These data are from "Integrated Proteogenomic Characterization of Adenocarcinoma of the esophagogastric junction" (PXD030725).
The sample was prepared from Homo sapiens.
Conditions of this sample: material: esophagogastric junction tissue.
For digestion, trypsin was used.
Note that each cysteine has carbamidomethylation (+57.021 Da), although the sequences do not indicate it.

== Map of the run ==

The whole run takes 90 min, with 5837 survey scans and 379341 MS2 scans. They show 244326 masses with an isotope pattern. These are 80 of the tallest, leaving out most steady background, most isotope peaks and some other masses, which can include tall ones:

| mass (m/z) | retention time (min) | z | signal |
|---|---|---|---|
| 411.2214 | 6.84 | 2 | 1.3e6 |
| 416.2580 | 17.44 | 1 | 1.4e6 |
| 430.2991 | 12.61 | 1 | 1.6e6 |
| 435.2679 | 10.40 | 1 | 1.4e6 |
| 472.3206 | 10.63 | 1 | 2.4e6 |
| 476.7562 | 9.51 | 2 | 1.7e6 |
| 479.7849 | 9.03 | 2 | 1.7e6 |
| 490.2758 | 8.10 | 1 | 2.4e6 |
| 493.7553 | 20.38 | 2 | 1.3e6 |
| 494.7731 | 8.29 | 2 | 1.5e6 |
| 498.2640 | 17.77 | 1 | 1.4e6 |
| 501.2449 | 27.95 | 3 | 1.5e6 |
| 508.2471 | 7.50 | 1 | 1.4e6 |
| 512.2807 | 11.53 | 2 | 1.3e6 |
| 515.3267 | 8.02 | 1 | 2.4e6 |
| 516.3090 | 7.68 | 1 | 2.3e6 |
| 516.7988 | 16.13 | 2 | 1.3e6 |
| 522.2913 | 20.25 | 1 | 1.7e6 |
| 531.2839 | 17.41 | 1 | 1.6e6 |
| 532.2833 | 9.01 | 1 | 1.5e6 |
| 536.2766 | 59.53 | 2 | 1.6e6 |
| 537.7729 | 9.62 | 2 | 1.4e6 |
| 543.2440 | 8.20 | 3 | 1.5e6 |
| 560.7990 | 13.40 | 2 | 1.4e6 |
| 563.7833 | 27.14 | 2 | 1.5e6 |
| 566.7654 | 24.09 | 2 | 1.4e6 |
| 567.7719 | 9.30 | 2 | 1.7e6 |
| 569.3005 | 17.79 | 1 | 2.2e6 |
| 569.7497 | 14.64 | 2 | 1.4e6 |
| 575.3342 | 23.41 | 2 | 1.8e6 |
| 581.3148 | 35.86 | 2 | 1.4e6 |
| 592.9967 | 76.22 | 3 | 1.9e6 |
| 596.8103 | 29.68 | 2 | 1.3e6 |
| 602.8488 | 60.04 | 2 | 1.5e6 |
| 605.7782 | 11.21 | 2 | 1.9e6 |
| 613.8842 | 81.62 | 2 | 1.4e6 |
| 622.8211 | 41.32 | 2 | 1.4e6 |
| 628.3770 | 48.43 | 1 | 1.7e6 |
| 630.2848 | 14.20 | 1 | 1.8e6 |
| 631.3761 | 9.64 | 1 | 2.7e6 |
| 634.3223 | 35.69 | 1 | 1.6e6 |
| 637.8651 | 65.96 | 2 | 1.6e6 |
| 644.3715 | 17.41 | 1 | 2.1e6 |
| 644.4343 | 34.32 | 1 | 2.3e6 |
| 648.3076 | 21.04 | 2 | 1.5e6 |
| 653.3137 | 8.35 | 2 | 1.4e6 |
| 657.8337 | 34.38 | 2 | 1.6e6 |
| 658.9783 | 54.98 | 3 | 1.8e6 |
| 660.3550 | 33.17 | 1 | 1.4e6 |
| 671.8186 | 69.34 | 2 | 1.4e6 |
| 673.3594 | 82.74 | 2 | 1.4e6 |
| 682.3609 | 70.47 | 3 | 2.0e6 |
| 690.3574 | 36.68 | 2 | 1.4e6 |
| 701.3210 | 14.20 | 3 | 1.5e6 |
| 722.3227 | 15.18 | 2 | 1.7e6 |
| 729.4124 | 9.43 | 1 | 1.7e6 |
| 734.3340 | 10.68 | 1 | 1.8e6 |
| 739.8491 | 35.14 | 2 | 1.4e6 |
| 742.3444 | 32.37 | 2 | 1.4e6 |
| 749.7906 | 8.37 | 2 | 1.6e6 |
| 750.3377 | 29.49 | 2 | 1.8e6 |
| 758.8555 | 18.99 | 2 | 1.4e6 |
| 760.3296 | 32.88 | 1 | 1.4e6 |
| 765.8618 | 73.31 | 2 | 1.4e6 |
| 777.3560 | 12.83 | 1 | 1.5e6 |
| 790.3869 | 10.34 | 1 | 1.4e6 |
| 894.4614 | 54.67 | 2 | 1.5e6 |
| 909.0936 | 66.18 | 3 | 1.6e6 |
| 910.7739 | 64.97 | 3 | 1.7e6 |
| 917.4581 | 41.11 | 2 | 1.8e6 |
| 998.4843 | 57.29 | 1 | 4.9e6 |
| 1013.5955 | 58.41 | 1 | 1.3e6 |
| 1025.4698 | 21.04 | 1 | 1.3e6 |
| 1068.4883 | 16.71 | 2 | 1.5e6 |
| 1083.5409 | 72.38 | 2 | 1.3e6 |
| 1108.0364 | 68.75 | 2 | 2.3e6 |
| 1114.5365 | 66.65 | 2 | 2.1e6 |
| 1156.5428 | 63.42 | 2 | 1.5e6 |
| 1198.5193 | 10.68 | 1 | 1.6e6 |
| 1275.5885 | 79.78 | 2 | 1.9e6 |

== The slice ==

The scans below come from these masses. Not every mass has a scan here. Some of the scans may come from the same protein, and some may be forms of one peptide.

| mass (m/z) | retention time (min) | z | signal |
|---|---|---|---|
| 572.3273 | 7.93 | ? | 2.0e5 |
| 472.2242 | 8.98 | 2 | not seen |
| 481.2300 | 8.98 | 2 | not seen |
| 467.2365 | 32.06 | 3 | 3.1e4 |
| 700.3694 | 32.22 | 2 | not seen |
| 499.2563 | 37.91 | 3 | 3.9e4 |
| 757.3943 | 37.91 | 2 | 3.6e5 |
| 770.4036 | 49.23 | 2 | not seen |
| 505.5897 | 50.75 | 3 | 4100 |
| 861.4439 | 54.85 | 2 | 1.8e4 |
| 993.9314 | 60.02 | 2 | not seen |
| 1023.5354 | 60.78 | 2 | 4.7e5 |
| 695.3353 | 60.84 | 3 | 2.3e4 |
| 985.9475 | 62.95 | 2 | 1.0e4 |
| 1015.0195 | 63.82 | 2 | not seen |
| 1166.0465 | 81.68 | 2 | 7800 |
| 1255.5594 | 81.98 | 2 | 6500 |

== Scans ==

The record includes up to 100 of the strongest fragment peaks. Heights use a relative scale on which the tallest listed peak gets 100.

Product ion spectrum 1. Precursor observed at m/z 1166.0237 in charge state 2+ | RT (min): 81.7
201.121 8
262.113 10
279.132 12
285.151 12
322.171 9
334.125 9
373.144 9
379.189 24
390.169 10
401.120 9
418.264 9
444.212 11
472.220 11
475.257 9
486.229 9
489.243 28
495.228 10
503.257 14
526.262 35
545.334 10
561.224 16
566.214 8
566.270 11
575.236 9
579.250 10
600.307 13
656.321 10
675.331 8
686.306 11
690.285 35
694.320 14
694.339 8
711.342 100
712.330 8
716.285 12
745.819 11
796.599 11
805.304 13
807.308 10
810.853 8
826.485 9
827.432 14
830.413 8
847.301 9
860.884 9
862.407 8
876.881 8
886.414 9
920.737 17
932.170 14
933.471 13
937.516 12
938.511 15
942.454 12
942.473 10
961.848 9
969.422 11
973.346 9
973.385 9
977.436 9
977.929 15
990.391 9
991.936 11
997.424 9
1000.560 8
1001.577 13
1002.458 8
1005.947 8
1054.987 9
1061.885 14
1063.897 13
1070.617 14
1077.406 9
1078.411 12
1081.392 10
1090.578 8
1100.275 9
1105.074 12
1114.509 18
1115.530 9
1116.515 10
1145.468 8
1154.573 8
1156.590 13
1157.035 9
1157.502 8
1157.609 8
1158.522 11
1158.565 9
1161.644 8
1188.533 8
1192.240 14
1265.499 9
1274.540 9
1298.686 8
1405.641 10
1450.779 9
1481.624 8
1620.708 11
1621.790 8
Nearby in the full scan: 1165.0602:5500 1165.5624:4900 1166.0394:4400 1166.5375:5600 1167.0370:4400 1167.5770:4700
Annotated peaks: {"322.171": "y3+ +VGF", "526.262": "y5+ +FG", "711.342": "y7+ +GQ", "937.516": "y9+ +LI", "561.224": "b5+", "690.285": "b6+ +E", "805.304": "b7+ +D", "990.391": "b9+ +GQ", "1077.406": "b10+ +S", "1265.499": "b12+ +TS", "1620.708": "b15+ +ELI", "694.320": "y7-NH3+", "973.346": "b9-NH3+", "1157.035": "parent-H2O++", "1157.502": "parent-NH3++"}
Best match: MTEAQEDGQSTSELIGQFGVGF [high, 90%]
From: Endoplasmin (HSP90B1, P14625)

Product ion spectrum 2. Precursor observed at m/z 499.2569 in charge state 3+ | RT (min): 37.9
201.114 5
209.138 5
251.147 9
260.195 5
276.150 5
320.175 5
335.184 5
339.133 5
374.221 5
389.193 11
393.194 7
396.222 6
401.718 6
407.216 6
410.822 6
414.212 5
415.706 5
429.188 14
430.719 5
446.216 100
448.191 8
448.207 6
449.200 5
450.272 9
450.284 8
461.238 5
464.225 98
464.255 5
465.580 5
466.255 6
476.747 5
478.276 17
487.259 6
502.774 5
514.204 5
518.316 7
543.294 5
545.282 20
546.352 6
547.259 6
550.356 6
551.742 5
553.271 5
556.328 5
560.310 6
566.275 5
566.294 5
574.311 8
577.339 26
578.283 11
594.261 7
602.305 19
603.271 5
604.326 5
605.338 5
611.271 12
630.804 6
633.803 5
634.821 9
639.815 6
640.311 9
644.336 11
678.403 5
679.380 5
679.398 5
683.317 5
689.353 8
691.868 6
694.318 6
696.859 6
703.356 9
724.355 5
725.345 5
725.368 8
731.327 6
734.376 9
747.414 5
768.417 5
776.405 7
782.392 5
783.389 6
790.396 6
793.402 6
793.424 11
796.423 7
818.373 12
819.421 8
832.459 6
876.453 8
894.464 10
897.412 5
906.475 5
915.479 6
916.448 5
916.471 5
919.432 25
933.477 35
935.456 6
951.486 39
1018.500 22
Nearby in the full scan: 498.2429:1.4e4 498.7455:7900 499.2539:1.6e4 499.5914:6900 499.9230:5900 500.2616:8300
Annotated peaks: {"389.193": "y3+ +MT(-h2o)R", "446.216": "y4+ +G", "545.282": "y5+ +V", "602.305": "y6+ +G", "703.356": "y7+ +T", "818.373": "y8+ +D", "919.432": "y9+ +T", "1018.500": "y10+ +V", "578.283": "y11++ +H", "634.821": "y12++ +L", "478.276": "b4+", "577.339": "b5+ +V", "678.403": "b6+ +T", "793.424": "b7+ +D", "894.464": "b8+ +T", "951.486": "b9+ +G", "429.188": "y4-NH3+", "560.310": "b5-NH3+", "776.405": "b7-NH3+", "876.453": "b8-H2O+", "933.477": "b9-H2O+", "450.284": "a4+", "251.147": "internal-LH"}
Best match: NLLHVTDTGVGMT(-h2o)R [high, 85%]
From: Endoplasmin (HSP90B1, P14625)

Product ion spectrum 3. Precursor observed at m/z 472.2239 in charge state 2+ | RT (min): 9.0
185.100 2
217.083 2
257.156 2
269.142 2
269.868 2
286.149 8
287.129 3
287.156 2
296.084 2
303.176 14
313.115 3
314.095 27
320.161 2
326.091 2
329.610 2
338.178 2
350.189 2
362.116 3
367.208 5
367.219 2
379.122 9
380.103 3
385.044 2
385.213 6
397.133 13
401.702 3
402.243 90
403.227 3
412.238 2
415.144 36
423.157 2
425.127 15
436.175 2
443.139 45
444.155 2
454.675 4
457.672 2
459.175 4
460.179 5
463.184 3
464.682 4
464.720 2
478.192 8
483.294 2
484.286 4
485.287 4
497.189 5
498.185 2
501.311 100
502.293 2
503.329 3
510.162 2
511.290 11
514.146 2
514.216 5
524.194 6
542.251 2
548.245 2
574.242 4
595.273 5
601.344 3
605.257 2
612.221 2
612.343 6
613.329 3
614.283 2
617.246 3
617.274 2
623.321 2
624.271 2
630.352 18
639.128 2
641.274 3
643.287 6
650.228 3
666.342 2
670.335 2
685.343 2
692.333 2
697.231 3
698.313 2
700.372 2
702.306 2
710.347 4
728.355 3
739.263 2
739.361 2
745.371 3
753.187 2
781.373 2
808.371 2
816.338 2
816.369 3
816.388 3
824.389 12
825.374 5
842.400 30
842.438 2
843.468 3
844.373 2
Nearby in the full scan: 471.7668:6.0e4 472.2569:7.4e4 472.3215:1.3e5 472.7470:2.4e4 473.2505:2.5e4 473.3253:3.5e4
Annotated peaks: {"303.176": "y2+ +QR", "402.243": "y3+ +V", "501.311": "y4+ +V", "630.352": "y5+ +E", "842.400": "y7+ +DD(-h2o)", "217.083": "b2+ +TD", "314.095": "b3+ +D(-h2o)", "443.139": "b4+ +E", "641.274": "b6+ +VV", "286.149": "y2-NH3+", "385.213": "y3-NH3+", "484.286": "y4-NH3+", "612.343": "y5-H2O+", "613.329": "y5-NH3+", "710.347": "y6-NH3+", "824.389": "y7-H2O+", "825.374": "y7-NH3+", "296.084": "b3-H2O+", "425.127": "b4-H2O+", "524.194": "b5-H2O+", "415.144": "a4+"}
Best match: TDD(-h2o)EVVQR [low, 45%] / TD(-h2o)DEVVQR [low, 45%]
From: Endoplasmin (HSP90B1, P14625)

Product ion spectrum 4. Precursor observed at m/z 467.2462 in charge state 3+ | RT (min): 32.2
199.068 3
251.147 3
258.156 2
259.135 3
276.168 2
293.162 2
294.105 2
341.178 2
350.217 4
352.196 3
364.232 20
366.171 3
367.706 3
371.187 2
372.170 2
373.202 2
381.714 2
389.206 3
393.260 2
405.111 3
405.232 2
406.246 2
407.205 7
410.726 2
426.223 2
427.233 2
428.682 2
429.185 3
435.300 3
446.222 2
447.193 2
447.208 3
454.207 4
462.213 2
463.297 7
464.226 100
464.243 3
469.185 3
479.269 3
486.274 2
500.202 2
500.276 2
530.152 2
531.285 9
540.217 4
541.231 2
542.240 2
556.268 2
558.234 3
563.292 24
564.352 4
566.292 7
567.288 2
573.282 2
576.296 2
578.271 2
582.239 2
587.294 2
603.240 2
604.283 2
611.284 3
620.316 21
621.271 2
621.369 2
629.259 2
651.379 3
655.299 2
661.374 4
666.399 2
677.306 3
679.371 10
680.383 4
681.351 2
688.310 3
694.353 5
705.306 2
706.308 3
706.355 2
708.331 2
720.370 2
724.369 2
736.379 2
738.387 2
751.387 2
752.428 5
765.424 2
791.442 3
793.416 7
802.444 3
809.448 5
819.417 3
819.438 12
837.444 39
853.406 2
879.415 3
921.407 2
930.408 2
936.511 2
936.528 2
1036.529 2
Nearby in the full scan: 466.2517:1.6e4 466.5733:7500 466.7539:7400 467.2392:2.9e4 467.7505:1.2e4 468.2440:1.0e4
Annotated peaks: {"276.168": "y2+ +TR", "407.205": "y3+ +M", "464.226": "y4+ +G", "563.292": "y5+ +V", "620.316": "y6+ +G", "1036.529": "y10+", "587.294": "y11++ +H", "364.232": "b3+ +LLH", "463.297": "b4+ +V", "564.352": "b5+ +T", "679.371": "b6+ +D", "837.444": "b8+ +TG", "936.511": "b9+ +V", "258.156": "y2-H2O+", "259.135": "y2-NH3+", "446.222": "y4-H2O+", "447.208": "y4-NH3+", "578.271": "y11-H2O++", "661.374": "b6-H2O+", "381.714": "b7-H2O++", "819.438": "b8-H2O+", "651.379": "a6+", "809.448": "a8+", "251.147": "internal-LH", "350.217": "internal-LHV"}
Best match: LLHVTDTGVGMTR [very high, 99%]
From: Endoplasmin (HSP90B1, P14625)

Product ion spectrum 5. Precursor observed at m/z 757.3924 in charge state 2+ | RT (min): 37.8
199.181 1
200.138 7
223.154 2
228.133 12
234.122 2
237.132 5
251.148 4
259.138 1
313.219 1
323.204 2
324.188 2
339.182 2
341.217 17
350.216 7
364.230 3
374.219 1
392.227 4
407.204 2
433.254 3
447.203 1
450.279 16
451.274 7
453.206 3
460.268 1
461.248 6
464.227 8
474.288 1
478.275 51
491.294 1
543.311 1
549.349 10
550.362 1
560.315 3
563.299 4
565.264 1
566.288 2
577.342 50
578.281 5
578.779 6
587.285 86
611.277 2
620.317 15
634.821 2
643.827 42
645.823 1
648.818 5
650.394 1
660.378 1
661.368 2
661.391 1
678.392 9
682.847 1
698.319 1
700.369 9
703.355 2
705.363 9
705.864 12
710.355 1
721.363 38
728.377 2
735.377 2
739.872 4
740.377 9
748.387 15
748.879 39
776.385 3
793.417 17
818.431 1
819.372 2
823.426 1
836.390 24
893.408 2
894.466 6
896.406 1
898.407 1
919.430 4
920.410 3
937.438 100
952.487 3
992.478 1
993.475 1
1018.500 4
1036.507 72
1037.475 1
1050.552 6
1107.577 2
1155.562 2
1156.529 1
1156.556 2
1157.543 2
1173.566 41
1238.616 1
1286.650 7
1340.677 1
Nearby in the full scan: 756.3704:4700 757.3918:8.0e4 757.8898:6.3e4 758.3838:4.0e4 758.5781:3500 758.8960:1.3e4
Relative to scan 2, this peptide measures about 18.02 Da heavier. Shared peaks include scan 2's b4+, b5+, b6+, b7+ and b8+. Shifted by that mass: scan 2's y3+ to 407.204, y4+ to 464.227, y5+ to 563.299, y6+ to 620.317, y7+ to 721.363.
Annotated peaks: {"407.204": "y3+ +MTR", "464.227": "y4+ +G", "563.299": "y5+ +V", "620.317": "y6+ +G", "721.363": "y7+ +T", "836.390": "y8+ +D", "937.438": "y9+ +T", "1036.507": "y10+ +V", "1173.566": "y11+ +H", "587.285": "y11++", "1286.650": "y12+ +L", "643.827": "y12++", "700.369": "y13++ +L", "228.133": "b2+ +NL", "341.217": "b3+ +L", "478.275": "b4+ +H", "577.342": "b5+ +V", "678.392": "b6+ +T", "793.417": "b7+ +D", "894.466": "b8+ +T", "1050.552": "b10+ +GV", "1107.577": "b11+ +G", "1238.616": "b12+ +M", "259.138": "y2-NH3+", "447.203": "y4-NH3+", "703.355": "y7-H2O+", "819.372": "y8-NH3+", "919.430": "y9-H2O+", "920.410": "y9-NH3+", "1018.500": "y10-H2O+", "1155.562": "y11-H2O+", "1156.529": "y11-NH3+", "578.281": "y11-H2O++", "634.821": "y12-H2O++", "323.204": "b3-H2O+", "324.188": "b3-NH3+", "460.268": "b4-H2O+", "461.248": "b4-NH3+", "560.315": "b5-NH3+", "660.378": "b6-H2O+", "661.368": "b6-NH3+", "776.385": "b7-NH3+", "200.138": "a2+", "313.219": "a3+", "450.279": "a4+", "549.349": "a5+", "650.394": "a6+", "748.387": "parent-H2O++", "748.879": "parent-NH3++", "223.154": "internal-LH-CO", "237.132": "internal-HV", "251.148": "internal-LH", "350.216": "internal-LHV", "364.230": "internal-LLH", "453.206": "internal-HVTD", "578.779": "y11-H2O++ 13C", "1156.556": "y11-H2O+ 13C"}
Best match: NLLHVTDTGVGMTR [very high, 99%]
From: Endoplasmin (HSP90B1, P14625)

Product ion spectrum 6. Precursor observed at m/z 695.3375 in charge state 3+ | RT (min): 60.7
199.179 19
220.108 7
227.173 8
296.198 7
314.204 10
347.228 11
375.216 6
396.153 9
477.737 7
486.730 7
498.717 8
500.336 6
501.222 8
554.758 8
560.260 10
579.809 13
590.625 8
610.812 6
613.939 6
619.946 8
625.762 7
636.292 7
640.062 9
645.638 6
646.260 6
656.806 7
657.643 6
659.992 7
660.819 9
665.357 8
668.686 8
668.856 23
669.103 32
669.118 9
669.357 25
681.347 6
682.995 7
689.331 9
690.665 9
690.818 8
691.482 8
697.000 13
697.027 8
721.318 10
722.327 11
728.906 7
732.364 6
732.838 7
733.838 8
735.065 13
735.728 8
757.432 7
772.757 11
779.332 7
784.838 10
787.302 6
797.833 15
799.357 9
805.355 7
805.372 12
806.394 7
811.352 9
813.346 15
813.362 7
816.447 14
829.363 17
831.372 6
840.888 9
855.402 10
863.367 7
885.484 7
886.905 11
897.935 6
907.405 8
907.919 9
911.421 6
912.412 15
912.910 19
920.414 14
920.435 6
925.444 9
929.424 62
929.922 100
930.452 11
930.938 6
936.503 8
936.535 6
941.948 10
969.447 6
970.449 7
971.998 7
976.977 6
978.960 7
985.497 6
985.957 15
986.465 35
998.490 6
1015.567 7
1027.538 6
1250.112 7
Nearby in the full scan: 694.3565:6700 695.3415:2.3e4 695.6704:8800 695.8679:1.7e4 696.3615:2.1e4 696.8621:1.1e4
Annotated peaks: {"347.228": "y3+ +TVK", "721.318": "y13++", "829.363": "y15++ +TD", "929.424": "y17++ +SL", "619.946": "y17+++", "985.957": "y18++ +I", "657.643": "y18+++", "227.173": "b2+ +LI", "314.204": "b3+ +S", "920.414": "y17-H2O++", "976.977": "y18-H2O++", "296.198": "b3-H2O+", "199.179": "a2+", "689.331": "parent-H2O+++", "929.922": "y17++ 13C"}
Best match: LISLTDENALSGNEELTVK, carrying a calcium ion in place of two protons (+37.947 Da) at an undetermined site [very low, 30%]
From: Endoplasmin (HSP90B1, P14625), if the peptide is right

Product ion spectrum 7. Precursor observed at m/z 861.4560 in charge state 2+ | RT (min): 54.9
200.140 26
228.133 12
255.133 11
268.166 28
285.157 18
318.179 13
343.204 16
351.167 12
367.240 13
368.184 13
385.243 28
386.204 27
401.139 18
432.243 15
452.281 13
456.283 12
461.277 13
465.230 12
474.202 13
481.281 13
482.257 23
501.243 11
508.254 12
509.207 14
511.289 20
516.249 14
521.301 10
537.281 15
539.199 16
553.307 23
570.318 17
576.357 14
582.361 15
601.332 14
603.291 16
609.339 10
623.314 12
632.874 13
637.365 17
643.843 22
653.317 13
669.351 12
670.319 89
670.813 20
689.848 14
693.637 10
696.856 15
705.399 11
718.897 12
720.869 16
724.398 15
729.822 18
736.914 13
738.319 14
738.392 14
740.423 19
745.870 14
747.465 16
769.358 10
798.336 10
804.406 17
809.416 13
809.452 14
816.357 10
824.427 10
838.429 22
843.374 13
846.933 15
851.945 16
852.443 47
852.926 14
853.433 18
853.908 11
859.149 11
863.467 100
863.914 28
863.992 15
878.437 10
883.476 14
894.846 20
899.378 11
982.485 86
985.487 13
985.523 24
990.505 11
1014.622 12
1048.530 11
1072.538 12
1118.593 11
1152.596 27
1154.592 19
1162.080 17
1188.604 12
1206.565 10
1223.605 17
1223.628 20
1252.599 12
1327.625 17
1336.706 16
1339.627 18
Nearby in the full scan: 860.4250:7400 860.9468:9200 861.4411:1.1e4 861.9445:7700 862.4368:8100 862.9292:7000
Annotated peaks: {"521.301": "y4+", "838.429": "y7+ +TSE", "982.485": "y9+ +SG", "1152.596": "y10+ +K(ac)", "1223.628": "y11+ +A", "1336.706": "y12+ +I", "228.133": "b2+ +NL", "285.157": "b3+ +G", "386.204": "b4+ +T", "570.318": "b6+ +IA", "740.423": "b7+ +K(ac)", "985.523": "b10+ +SGT", "878.437": "y8-NH3+", "481.281": "b5-H2O+", "482.257": "b5-NH3+", "553.307": "b6-NH3+", "809.452": "b8-H2O+", "200.140": "a2+", "852.443": "parent-H2O++", "385.243": "internal-LGTI", "456.283": "internal-TIAK(ac)"}
Best match: NLGTIAK(ac)SGTSEFLNK [high, 90%]
From: Endoplasmin (HSP90B1, P14625)

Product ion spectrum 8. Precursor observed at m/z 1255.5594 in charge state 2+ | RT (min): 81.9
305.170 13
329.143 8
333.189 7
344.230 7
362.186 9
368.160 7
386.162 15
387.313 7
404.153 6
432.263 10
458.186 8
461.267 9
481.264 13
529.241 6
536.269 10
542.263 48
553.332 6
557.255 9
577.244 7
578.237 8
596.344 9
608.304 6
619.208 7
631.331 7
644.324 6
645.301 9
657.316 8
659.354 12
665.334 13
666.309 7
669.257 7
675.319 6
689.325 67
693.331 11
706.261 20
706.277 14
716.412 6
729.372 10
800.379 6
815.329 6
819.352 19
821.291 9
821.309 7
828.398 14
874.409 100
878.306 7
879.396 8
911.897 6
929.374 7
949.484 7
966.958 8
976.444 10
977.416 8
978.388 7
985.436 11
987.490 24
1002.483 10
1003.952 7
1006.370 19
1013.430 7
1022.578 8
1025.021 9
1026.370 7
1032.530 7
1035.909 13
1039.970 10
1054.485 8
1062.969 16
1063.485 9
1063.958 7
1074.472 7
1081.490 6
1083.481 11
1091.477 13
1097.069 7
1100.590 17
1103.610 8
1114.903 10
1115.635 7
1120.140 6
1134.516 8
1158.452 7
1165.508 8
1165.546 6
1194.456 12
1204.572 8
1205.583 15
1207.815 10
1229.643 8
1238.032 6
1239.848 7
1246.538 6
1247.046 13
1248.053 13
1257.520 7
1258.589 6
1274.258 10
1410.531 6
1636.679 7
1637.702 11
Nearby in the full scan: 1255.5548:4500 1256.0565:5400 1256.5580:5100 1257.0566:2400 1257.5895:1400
Annotated peaks: {"329.143": "y2+ +FY", "542.263": "y5+ +GVG", "689.325": "y6+ +F", "874.409": "y8+ +GQ", "987.490": "y9+ +I", "1100.590": "y10+ +L", "1229.643": "y11+ +E", "706.277": "b6+", "821.291": "b7+ +D", "878.306": "b8+ +G", "1006.370": "b9+ +Q", "1194.456": "b11+ +ST", "1410.531": "b13+ +SE", "1636.679": "b15+ +LI", "368.160": "y3-H2O+", "1246.538": "parent-H2O++", "1247.046": "parent-NH3++", "458.186": "internal-EAQE"}
Best match: M(ox)TEAQEDGQSTSELIGQFGVGFY [very high, 99%]
From: Endoplasmin (HSP90B1, P14625)

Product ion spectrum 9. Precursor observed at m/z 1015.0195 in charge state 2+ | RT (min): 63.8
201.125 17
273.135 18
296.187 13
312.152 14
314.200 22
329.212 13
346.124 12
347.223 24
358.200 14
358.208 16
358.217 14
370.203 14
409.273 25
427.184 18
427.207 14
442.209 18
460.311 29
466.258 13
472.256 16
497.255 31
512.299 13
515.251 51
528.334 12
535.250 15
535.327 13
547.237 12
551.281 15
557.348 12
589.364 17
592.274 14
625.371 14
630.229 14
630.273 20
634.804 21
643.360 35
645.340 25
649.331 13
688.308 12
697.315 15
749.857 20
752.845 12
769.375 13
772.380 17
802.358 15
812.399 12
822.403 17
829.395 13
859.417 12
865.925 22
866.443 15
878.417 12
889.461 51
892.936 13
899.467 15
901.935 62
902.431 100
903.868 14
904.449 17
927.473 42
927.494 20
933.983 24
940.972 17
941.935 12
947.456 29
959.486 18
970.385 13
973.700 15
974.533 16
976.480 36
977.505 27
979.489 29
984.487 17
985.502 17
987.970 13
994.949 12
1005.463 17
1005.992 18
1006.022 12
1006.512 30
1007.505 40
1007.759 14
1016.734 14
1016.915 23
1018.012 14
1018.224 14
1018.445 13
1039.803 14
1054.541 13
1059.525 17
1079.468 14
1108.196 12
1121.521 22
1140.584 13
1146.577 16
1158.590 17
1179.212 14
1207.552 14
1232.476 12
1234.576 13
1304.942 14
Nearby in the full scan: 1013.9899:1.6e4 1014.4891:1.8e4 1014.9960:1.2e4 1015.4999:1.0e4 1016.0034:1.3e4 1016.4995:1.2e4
Annotated peaks: {"347.223": "y3+ +TVK", "460.311": "y4+ +L", "589.364": "y5+ +E", "889.461": "y8+ +GNE", "976.480": "y9+ +S", "901.935": "y17++", "528.334": "b5+", "643.360": "b6+ +D", "1140.584": "b11+", "329.212": "y3-H2O+", "959.486": "y9-NH3+", "892.936": "y17-H2O++", "409.273": "b4-H2O+", "1006.022": "parent-H2O++", "1006.512": "parent-NH3++", "346.124": "internal-TDE", "902.431": "y17++ 13C"}
Best match: LISLTDEN(-nh3)ALSGNEELTVK [very low, 35%]
From: Endoplasmin (HSP90B1, P14625), if the peptide is right

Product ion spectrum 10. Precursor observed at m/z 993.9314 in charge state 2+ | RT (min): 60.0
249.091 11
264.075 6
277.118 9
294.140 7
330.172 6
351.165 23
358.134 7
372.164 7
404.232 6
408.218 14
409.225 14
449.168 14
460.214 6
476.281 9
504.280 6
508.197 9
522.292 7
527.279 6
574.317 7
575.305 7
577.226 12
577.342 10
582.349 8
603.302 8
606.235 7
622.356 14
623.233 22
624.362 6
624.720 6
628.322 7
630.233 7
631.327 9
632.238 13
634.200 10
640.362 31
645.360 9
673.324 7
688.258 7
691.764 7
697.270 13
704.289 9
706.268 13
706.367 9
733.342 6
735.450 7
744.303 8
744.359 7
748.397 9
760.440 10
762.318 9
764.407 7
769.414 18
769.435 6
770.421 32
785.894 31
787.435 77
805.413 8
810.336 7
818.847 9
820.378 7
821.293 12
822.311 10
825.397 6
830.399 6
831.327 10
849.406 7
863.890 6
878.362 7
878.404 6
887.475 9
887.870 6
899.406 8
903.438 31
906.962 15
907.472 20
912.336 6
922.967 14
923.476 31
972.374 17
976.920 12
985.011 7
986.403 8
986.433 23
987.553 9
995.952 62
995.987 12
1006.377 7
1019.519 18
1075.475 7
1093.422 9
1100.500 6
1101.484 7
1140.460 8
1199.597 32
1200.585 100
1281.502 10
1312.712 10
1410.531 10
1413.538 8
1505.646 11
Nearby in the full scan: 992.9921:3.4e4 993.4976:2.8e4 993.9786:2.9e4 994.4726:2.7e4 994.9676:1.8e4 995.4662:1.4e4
Compared with scan 8, the neutral mass is about 523.26 Da lighter. Recurring here: that scan's b6+, b7+, b9+ and b13+. Shifted by that mass: that scan's y10+ to 577.342 (y5+ here).
Annotated peaks: {"294.140": "y2+ +QF", "351.165": "y3+ +G", "577.342": "y5+ +LI", "706.367": "y6+ +E", "249.091": "b2+ +M(ox)T", "449.168": "b4+ +EA", "577.226": "b5+ +Q", "706.268": "b6+ +E", "821.293": "b7+ +D", "1006.377": "b9+ +GQ", "1093.422": "b10+ +S", "1281.502": "b12+ +TS", "1410.531": "b13+ +E", "277.118": "y2-NH3+", "688.258": "b6-H2O+"}
Best match: M(ox)TEAQEDGQSTSELIGQF [high, 90%]
From: Endoplasmin (HSP90B1, P14625)

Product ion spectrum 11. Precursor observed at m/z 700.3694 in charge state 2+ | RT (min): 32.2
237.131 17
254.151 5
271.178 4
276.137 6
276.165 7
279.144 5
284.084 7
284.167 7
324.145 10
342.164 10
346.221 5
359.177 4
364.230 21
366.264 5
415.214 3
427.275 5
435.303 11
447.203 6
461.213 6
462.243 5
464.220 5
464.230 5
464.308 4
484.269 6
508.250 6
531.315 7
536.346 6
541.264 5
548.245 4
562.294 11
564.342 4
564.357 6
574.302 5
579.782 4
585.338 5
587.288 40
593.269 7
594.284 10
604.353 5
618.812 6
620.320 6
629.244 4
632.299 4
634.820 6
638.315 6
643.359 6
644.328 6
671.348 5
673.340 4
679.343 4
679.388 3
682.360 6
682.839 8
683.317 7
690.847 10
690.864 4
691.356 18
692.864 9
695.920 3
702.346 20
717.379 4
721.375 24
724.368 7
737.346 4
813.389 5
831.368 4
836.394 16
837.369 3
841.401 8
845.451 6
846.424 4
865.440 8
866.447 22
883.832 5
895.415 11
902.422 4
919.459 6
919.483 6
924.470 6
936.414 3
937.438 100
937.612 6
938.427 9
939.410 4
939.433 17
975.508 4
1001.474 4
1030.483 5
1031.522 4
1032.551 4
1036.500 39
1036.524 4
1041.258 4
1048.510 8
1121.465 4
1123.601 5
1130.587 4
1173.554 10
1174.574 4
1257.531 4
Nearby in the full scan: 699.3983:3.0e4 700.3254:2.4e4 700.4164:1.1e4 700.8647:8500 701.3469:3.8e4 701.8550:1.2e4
The same neutral mass as scan 4, at another charge and at about the same time. Recurring here: that scan's b3+, b5+, y2+, y4+, y6+ and y11++.
Annotated peaks: {"276.165": "y2+ +TR", "464.230": "y4+ +GM", "620.320": "y6+ +GV", "721.375": "y7+ +T", "836.394": "y8+ +D", "937.438": "y9+ +T", "1036.500": "y10+ +V", "1173.554": "y11+ +H", "587.288": "y11++", "364.230": "b3+ +LLH", "564.357": "b5+ +VT", "679.388": "b6+ +D", "447.203": "y4-NH3+", "634.820": "y12-H2O++", "346.221": "b3-H2O+", "975.508": "b10-H2O+", "691.356": "parent-H2O++"}
Best match: LLHVTDTGVGMTR [very high, 99%]
From: Endoplasmin (HSP90B1, P14625)

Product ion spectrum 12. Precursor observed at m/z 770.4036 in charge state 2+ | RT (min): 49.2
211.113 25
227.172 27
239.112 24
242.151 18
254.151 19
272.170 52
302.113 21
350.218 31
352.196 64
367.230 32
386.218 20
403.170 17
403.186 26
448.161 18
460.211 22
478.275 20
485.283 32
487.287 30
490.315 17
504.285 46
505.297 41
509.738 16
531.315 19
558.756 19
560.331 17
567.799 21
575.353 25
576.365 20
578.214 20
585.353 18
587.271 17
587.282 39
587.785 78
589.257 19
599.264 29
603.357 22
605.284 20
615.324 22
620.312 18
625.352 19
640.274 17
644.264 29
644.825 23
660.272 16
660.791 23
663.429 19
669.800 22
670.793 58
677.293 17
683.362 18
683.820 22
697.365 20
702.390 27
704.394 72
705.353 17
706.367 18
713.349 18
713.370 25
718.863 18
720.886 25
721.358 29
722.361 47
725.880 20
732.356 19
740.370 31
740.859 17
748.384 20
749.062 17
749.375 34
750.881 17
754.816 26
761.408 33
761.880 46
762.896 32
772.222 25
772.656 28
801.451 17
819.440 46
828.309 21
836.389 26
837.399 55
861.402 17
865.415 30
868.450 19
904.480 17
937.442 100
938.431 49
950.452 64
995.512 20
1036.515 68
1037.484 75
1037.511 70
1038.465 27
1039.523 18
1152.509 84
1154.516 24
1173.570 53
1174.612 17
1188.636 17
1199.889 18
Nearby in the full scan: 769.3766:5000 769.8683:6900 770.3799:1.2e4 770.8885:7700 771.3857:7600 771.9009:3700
Compared with scan 5, this peptide measures about 26.02 Da heavier. The peaks in common include that scan's y6+, y7+, y8+, y9+, y10+, y11+ and y11++. Moved by the same mass: scan 5's b2+ to 254.151, b3+ to 367.230, b4+ to 504.285, b5+ to 603.357, b7+ to 819.440.
Annotated peaks: {"620.312": "y6+", "721.358": "y7+ +T", "836.389": "y8+ +D", "937.442": "y9+ +T", "1036.515": "y10+ +V", "1173.570": "y11+ +H", "587.282": "y11++", "254.151": "b2+ +(+26)-NL", "367.230": "b3+ +L", "504.285": "b4+ +H", "603.357": "b5+ +V", "704.394": "b6+ +T", "819.440": "b7+ +D", "460.211": "y9-H2O++", "585.353": "b5-H2O+", "761.408": "parent-H2O++", "761.880": "parent-NH3++", "350.218": "internal-LHV", "1037.511": "y10+ 13C"}
Best match: (+26)-NLLHVTDTGVGMTR [low, 60%]
From: Endoplasmin (HSP90B1, P14625), if the peptide is right

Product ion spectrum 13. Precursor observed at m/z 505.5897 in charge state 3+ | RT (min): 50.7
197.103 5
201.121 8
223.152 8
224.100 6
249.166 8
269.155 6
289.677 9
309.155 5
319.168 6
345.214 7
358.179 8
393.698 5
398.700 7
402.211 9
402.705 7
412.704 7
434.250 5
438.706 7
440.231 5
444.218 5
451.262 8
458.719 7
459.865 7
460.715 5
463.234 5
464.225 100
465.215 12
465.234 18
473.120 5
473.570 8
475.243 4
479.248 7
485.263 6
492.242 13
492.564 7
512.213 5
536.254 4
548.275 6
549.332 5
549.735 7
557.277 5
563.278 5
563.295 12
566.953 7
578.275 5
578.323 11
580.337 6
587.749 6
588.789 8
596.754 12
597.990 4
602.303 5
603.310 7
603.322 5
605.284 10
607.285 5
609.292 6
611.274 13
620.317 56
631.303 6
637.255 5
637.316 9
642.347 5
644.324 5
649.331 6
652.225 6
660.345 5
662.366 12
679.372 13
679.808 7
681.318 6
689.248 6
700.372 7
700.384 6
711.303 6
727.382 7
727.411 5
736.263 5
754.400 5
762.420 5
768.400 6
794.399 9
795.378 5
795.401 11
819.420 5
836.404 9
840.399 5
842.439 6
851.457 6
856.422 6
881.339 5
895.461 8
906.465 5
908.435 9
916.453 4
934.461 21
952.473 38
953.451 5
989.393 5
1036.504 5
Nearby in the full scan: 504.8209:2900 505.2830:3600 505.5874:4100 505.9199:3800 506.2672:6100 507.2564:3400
Relative to scan 5, this peptide measures about 0.98 Da heavier. Recurring here: that scan's y4+, y5+, y6+, y8+, y10+ and y13++. Shifted by that mass: scan 5's b5+ to 578.323, b6+ to 679.372, b7+ to 794.399, b8+ to 895.461.
Annotated peaks: {"464.225": "y4+", "563.295": "y5+ +V", "620.317": "y6+ +G", "836.404": "y8+ +DT", "1036.504": "y10+ +VT", "700.372": "y13++ +LLH", "578.323": "b5+", "679.372": "b6+ +T", "794.399": "b7+ +D", "895.461": "b8+ +T", "952.473": "b9+ +G", "224.100": "y4-NH3++", "602.303": "y6-H2O+", "460.715": "y9-NH3++", "578.275": "y11-H2O++", "934.461": "b9-H2O+", "201.121": "a2+", "451.262": "internal-LHVT"}
Best match: N(deam)LLHVTDTGVGMTR [high, 95%]
From: Endoplasmin (HSP90B1, P14625)

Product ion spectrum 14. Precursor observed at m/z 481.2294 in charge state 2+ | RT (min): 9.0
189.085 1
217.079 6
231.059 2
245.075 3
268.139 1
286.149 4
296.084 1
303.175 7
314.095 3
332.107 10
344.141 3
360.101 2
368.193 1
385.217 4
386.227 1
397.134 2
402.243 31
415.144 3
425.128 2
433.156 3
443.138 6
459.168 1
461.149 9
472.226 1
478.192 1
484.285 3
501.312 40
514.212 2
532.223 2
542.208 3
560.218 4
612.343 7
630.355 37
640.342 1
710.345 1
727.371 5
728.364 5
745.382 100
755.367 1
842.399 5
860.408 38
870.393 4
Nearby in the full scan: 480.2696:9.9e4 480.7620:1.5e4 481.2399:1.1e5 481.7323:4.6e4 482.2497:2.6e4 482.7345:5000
Annotated peaks: {"303.175": "y2+ +QR", "402.243": "y3+ +V", "501.312": "y4+ +V", "630.355": "y5+ +E", "745.382": "y6+ +D", "860.408": "y7+ +D", "217.079": "b2+ +TD", "332.107": "b3+ +D", "461.149": "b4+ +E", "560.218": "b5+ +V", "286.149": "y2-NH3+", "385.217": "y3-NH3+", "484.285": "y4-NH3+", "612.343": "y5-H2O+", "727.371": "y6-H2O+", "842.399": "y7-H2O+", "314.095": "b3-H2O+", "443.138": "b4-H2O+", "542.208": "b5-H2O+", "189.085": "a2+", "433.156": "a4+", "532.223": "a5+", "472.226": "parent-H2O++", "231.059": "internal-DD", "245.075": "internal-DE", "344.141": "internal-DEV", "360.101": "internal-DDE", "459.168": "internal-DDEV"}
Best match: TDDEVVQR [very high, 99%]
From: Endoplasmin (HSP90B1, P14625)

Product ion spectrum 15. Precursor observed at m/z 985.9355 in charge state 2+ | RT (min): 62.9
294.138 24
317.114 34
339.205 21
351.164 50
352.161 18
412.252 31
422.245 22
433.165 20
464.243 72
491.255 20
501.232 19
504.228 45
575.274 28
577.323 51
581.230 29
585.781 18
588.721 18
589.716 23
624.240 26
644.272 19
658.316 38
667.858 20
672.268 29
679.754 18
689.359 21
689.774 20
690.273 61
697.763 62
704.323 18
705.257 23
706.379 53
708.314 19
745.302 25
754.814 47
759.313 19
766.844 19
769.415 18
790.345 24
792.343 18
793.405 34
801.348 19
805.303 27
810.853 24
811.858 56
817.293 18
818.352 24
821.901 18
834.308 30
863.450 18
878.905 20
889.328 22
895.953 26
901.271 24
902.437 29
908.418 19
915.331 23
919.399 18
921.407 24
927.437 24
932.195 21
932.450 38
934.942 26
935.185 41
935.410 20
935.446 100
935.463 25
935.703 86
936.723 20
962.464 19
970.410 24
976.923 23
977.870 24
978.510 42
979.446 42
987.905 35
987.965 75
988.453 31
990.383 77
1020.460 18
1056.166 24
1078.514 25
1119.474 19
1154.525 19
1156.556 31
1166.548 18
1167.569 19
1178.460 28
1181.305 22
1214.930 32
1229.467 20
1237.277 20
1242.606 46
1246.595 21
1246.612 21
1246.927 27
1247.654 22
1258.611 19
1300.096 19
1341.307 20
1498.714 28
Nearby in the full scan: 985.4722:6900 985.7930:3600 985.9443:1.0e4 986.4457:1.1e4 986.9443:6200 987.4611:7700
Against scan 10, this peptide measures about 15.99 Da lighter. Shared peaks include that scan's y3+ and y6+. Shifted by that mass: that scan's b6+ to 690.273, b7+ to 805.303, b9+ to 990.383.
Annotated peaks: {"351.164": "y3+ +GQF", "464.243": "y4+ +I", "577.323": "y5+ +L", "706.379": "y6+ +E", "793.405": "y7+ +S", "1166.548": "y11+", "690.273": "b6+", "805.303": "b7+ +D", "990.383": "b9+ +GQ", "1178.460": "b11+ +ST", "689.359": "y6-NH3+", "672.268": "b6-H2O+", "976.923": "parent-H2O++"}
Best match: MTEAQEDGQSTSELIGQF [high, 90%]
From: Endoplasmin (HSP90B1, P14625)

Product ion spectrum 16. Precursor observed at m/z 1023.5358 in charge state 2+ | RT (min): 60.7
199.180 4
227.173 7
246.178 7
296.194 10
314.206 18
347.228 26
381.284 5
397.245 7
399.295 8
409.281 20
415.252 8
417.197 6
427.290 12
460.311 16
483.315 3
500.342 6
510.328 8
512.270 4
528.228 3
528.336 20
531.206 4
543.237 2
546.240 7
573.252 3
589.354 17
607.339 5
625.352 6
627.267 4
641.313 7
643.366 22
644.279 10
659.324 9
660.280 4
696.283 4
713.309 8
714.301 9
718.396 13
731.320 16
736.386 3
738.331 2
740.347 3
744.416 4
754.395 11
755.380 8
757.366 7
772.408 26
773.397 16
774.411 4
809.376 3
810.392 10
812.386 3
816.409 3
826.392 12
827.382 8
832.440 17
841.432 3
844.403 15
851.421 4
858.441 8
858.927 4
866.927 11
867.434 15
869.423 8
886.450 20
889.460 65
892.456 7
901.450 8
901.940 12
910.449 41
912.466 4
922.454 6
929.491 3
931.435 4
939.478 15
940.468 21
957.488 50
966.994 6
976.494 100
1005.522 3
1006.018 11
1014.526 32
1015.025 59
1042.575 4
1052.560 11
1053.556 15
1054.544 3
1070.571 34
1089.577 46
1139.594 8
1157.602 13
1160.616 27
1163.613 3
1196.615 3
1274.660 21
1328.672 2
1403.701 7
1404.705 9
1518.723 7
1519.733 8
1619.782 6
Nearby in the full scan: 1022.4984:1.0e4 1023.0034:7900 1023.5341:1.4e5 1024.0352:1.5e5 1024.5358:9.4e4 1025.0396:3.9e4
Annotated peaks: {"246.178": "y2+ +VK", "347.228": "y3+ +T", "460.311": "y4+ +L", "589.354": "y5+ +E", "718.396": "y6+ +E", "832.440": "y7+ +N", "889.460": "y8+ +G", "976.494": "y9+ +S", "1089.577": "y10+ +L", "1160.616": "y11+ +A", "1274.660": "y12+ +N", "1403.701": "y13+ +E", "1518.723": "y14+ +D", "1619.782": "y15+ +T", "810.392": "y15++", "866.927": "y16++ +L", "910.449": "y17++ +S", "966.994": "y18++ +I", "227.173": "b2+ +LI", "314.206": "b3+ +S", "427.290": "b4+ +L", "528.336": "b5+ +T", "643.366": "b6+ +D", "772.408": "b7+ +E", "886.450": "b8+ +N", "957.488": "b9+ +A", "1070.571": "b10+ +L", "1157.602": "b11+ +S", "1328.672": "b13+ +GN", "901.450": "y17-H2O++", "901.940": "y17-NH3++", "296.194": "b3-H2O+", "409.281": "b4-H2O+", "510.328": "b5-H2O+", "625.352": "b6-H2O+", "754.395": "b7-H2O+", "869.423": "b8-NH3+", "939.478": "b9-H2O+", "940.468": "b9-NH3+", "1052.560": "b10-H2O+", "1053.556": "b10-NH3+", "1139.594": "b11-H2O+", "1196.615": "b12-H2O+", "199.180": "a2+", "399.295": "a4+", "500.342": "a5+", "744.416": "a7+", "929.491": "a9+", "1042.575": "a10+", "1014.526": "parent-H2O++", "1015.025": "parent-NH3++", "415.252": "internal-ISLT", "417.197": "internal-SLTD", "867.434": "y16++ 13C", "1404.705": "y13+ 13C", "1519.733": "y14+ 13C"}
Best match: LISLTDENALSGNEELTVK [very high, 99%]
From: Endoplasmin (HSP90B1, P14625)

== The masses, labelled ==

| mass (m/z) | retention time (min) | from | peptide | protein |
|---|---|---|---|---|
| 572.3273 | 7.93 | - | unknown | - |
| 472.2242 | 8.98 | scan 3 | TDD(-h2o)EVVQR (site uncertain) | HSP90B1 |
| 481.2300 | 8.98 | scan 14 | TDDEVVQR | HSP90B1 |
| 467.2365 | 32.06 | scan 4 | LLHVTDTGVGMTR | HSP90B1 |
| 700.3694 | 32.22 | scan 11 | LLHVTDTGVGMTR | HSP90B1 |
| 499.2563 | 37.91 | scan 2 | NLLHVTDTGVGMT(-h2o)R | HSP90B1 |
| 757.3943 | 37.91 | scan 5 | NLLHVTDTGVGMTR | HSP90B1 |
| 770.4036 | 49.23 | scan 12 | (+26)-NLLHVTDTGVGMTR (uncertain) | HSP90B1, if the peptide is right |
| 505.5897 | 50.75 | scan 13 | N(deam)LLHVTDTGVGMTR | HSP90B1 |
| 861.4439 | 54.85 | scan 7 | NLGTIAK(ac)SGTSEFLNK | HSP90B1 |
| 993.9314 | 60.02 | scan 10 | M(ox)TEAQEDGQSTSELIGQF | HSP90B1 |
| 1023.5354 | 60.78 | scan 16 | LISLTDENALSGNEELTVK | HSP90B1 |
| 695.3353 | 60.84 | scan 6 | LISLTDENALSGNEELTVK, carrying a calcium ion in place of two protons (+37.947 Da) at an undetermined site (only a guess) | HSP90B1, if the peptide is right |
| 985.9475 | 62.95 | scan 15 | MTEAQEDGQSTSELIGQF | HSP90B1 |
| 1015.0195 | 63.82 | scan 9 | LISLTDEN(-nh3)ALSGNEELTVK (only a guess) | HSP90B1, if the peptide is right |
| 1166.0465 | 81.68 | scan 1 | MTEAQEDGQSTSELIGQFGVGF | HSP90B1 |
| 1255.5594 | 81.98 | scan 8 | M(ox)TEAQEDGQSTSELIGQFGVGFY | HSP90B1 |

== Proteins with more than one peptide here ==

- Scans 1, 2, 3, 4, 5, 7, 8, 10, 11, 13, 14, 15 and 16: 8 peptides of Endoplasmin (HSP90B1, P14625). These scans cover residues 44-51, 117-135, 143-156 and 162-200 of its 803 residues. Scans 6, 9 and 12 may belong here too.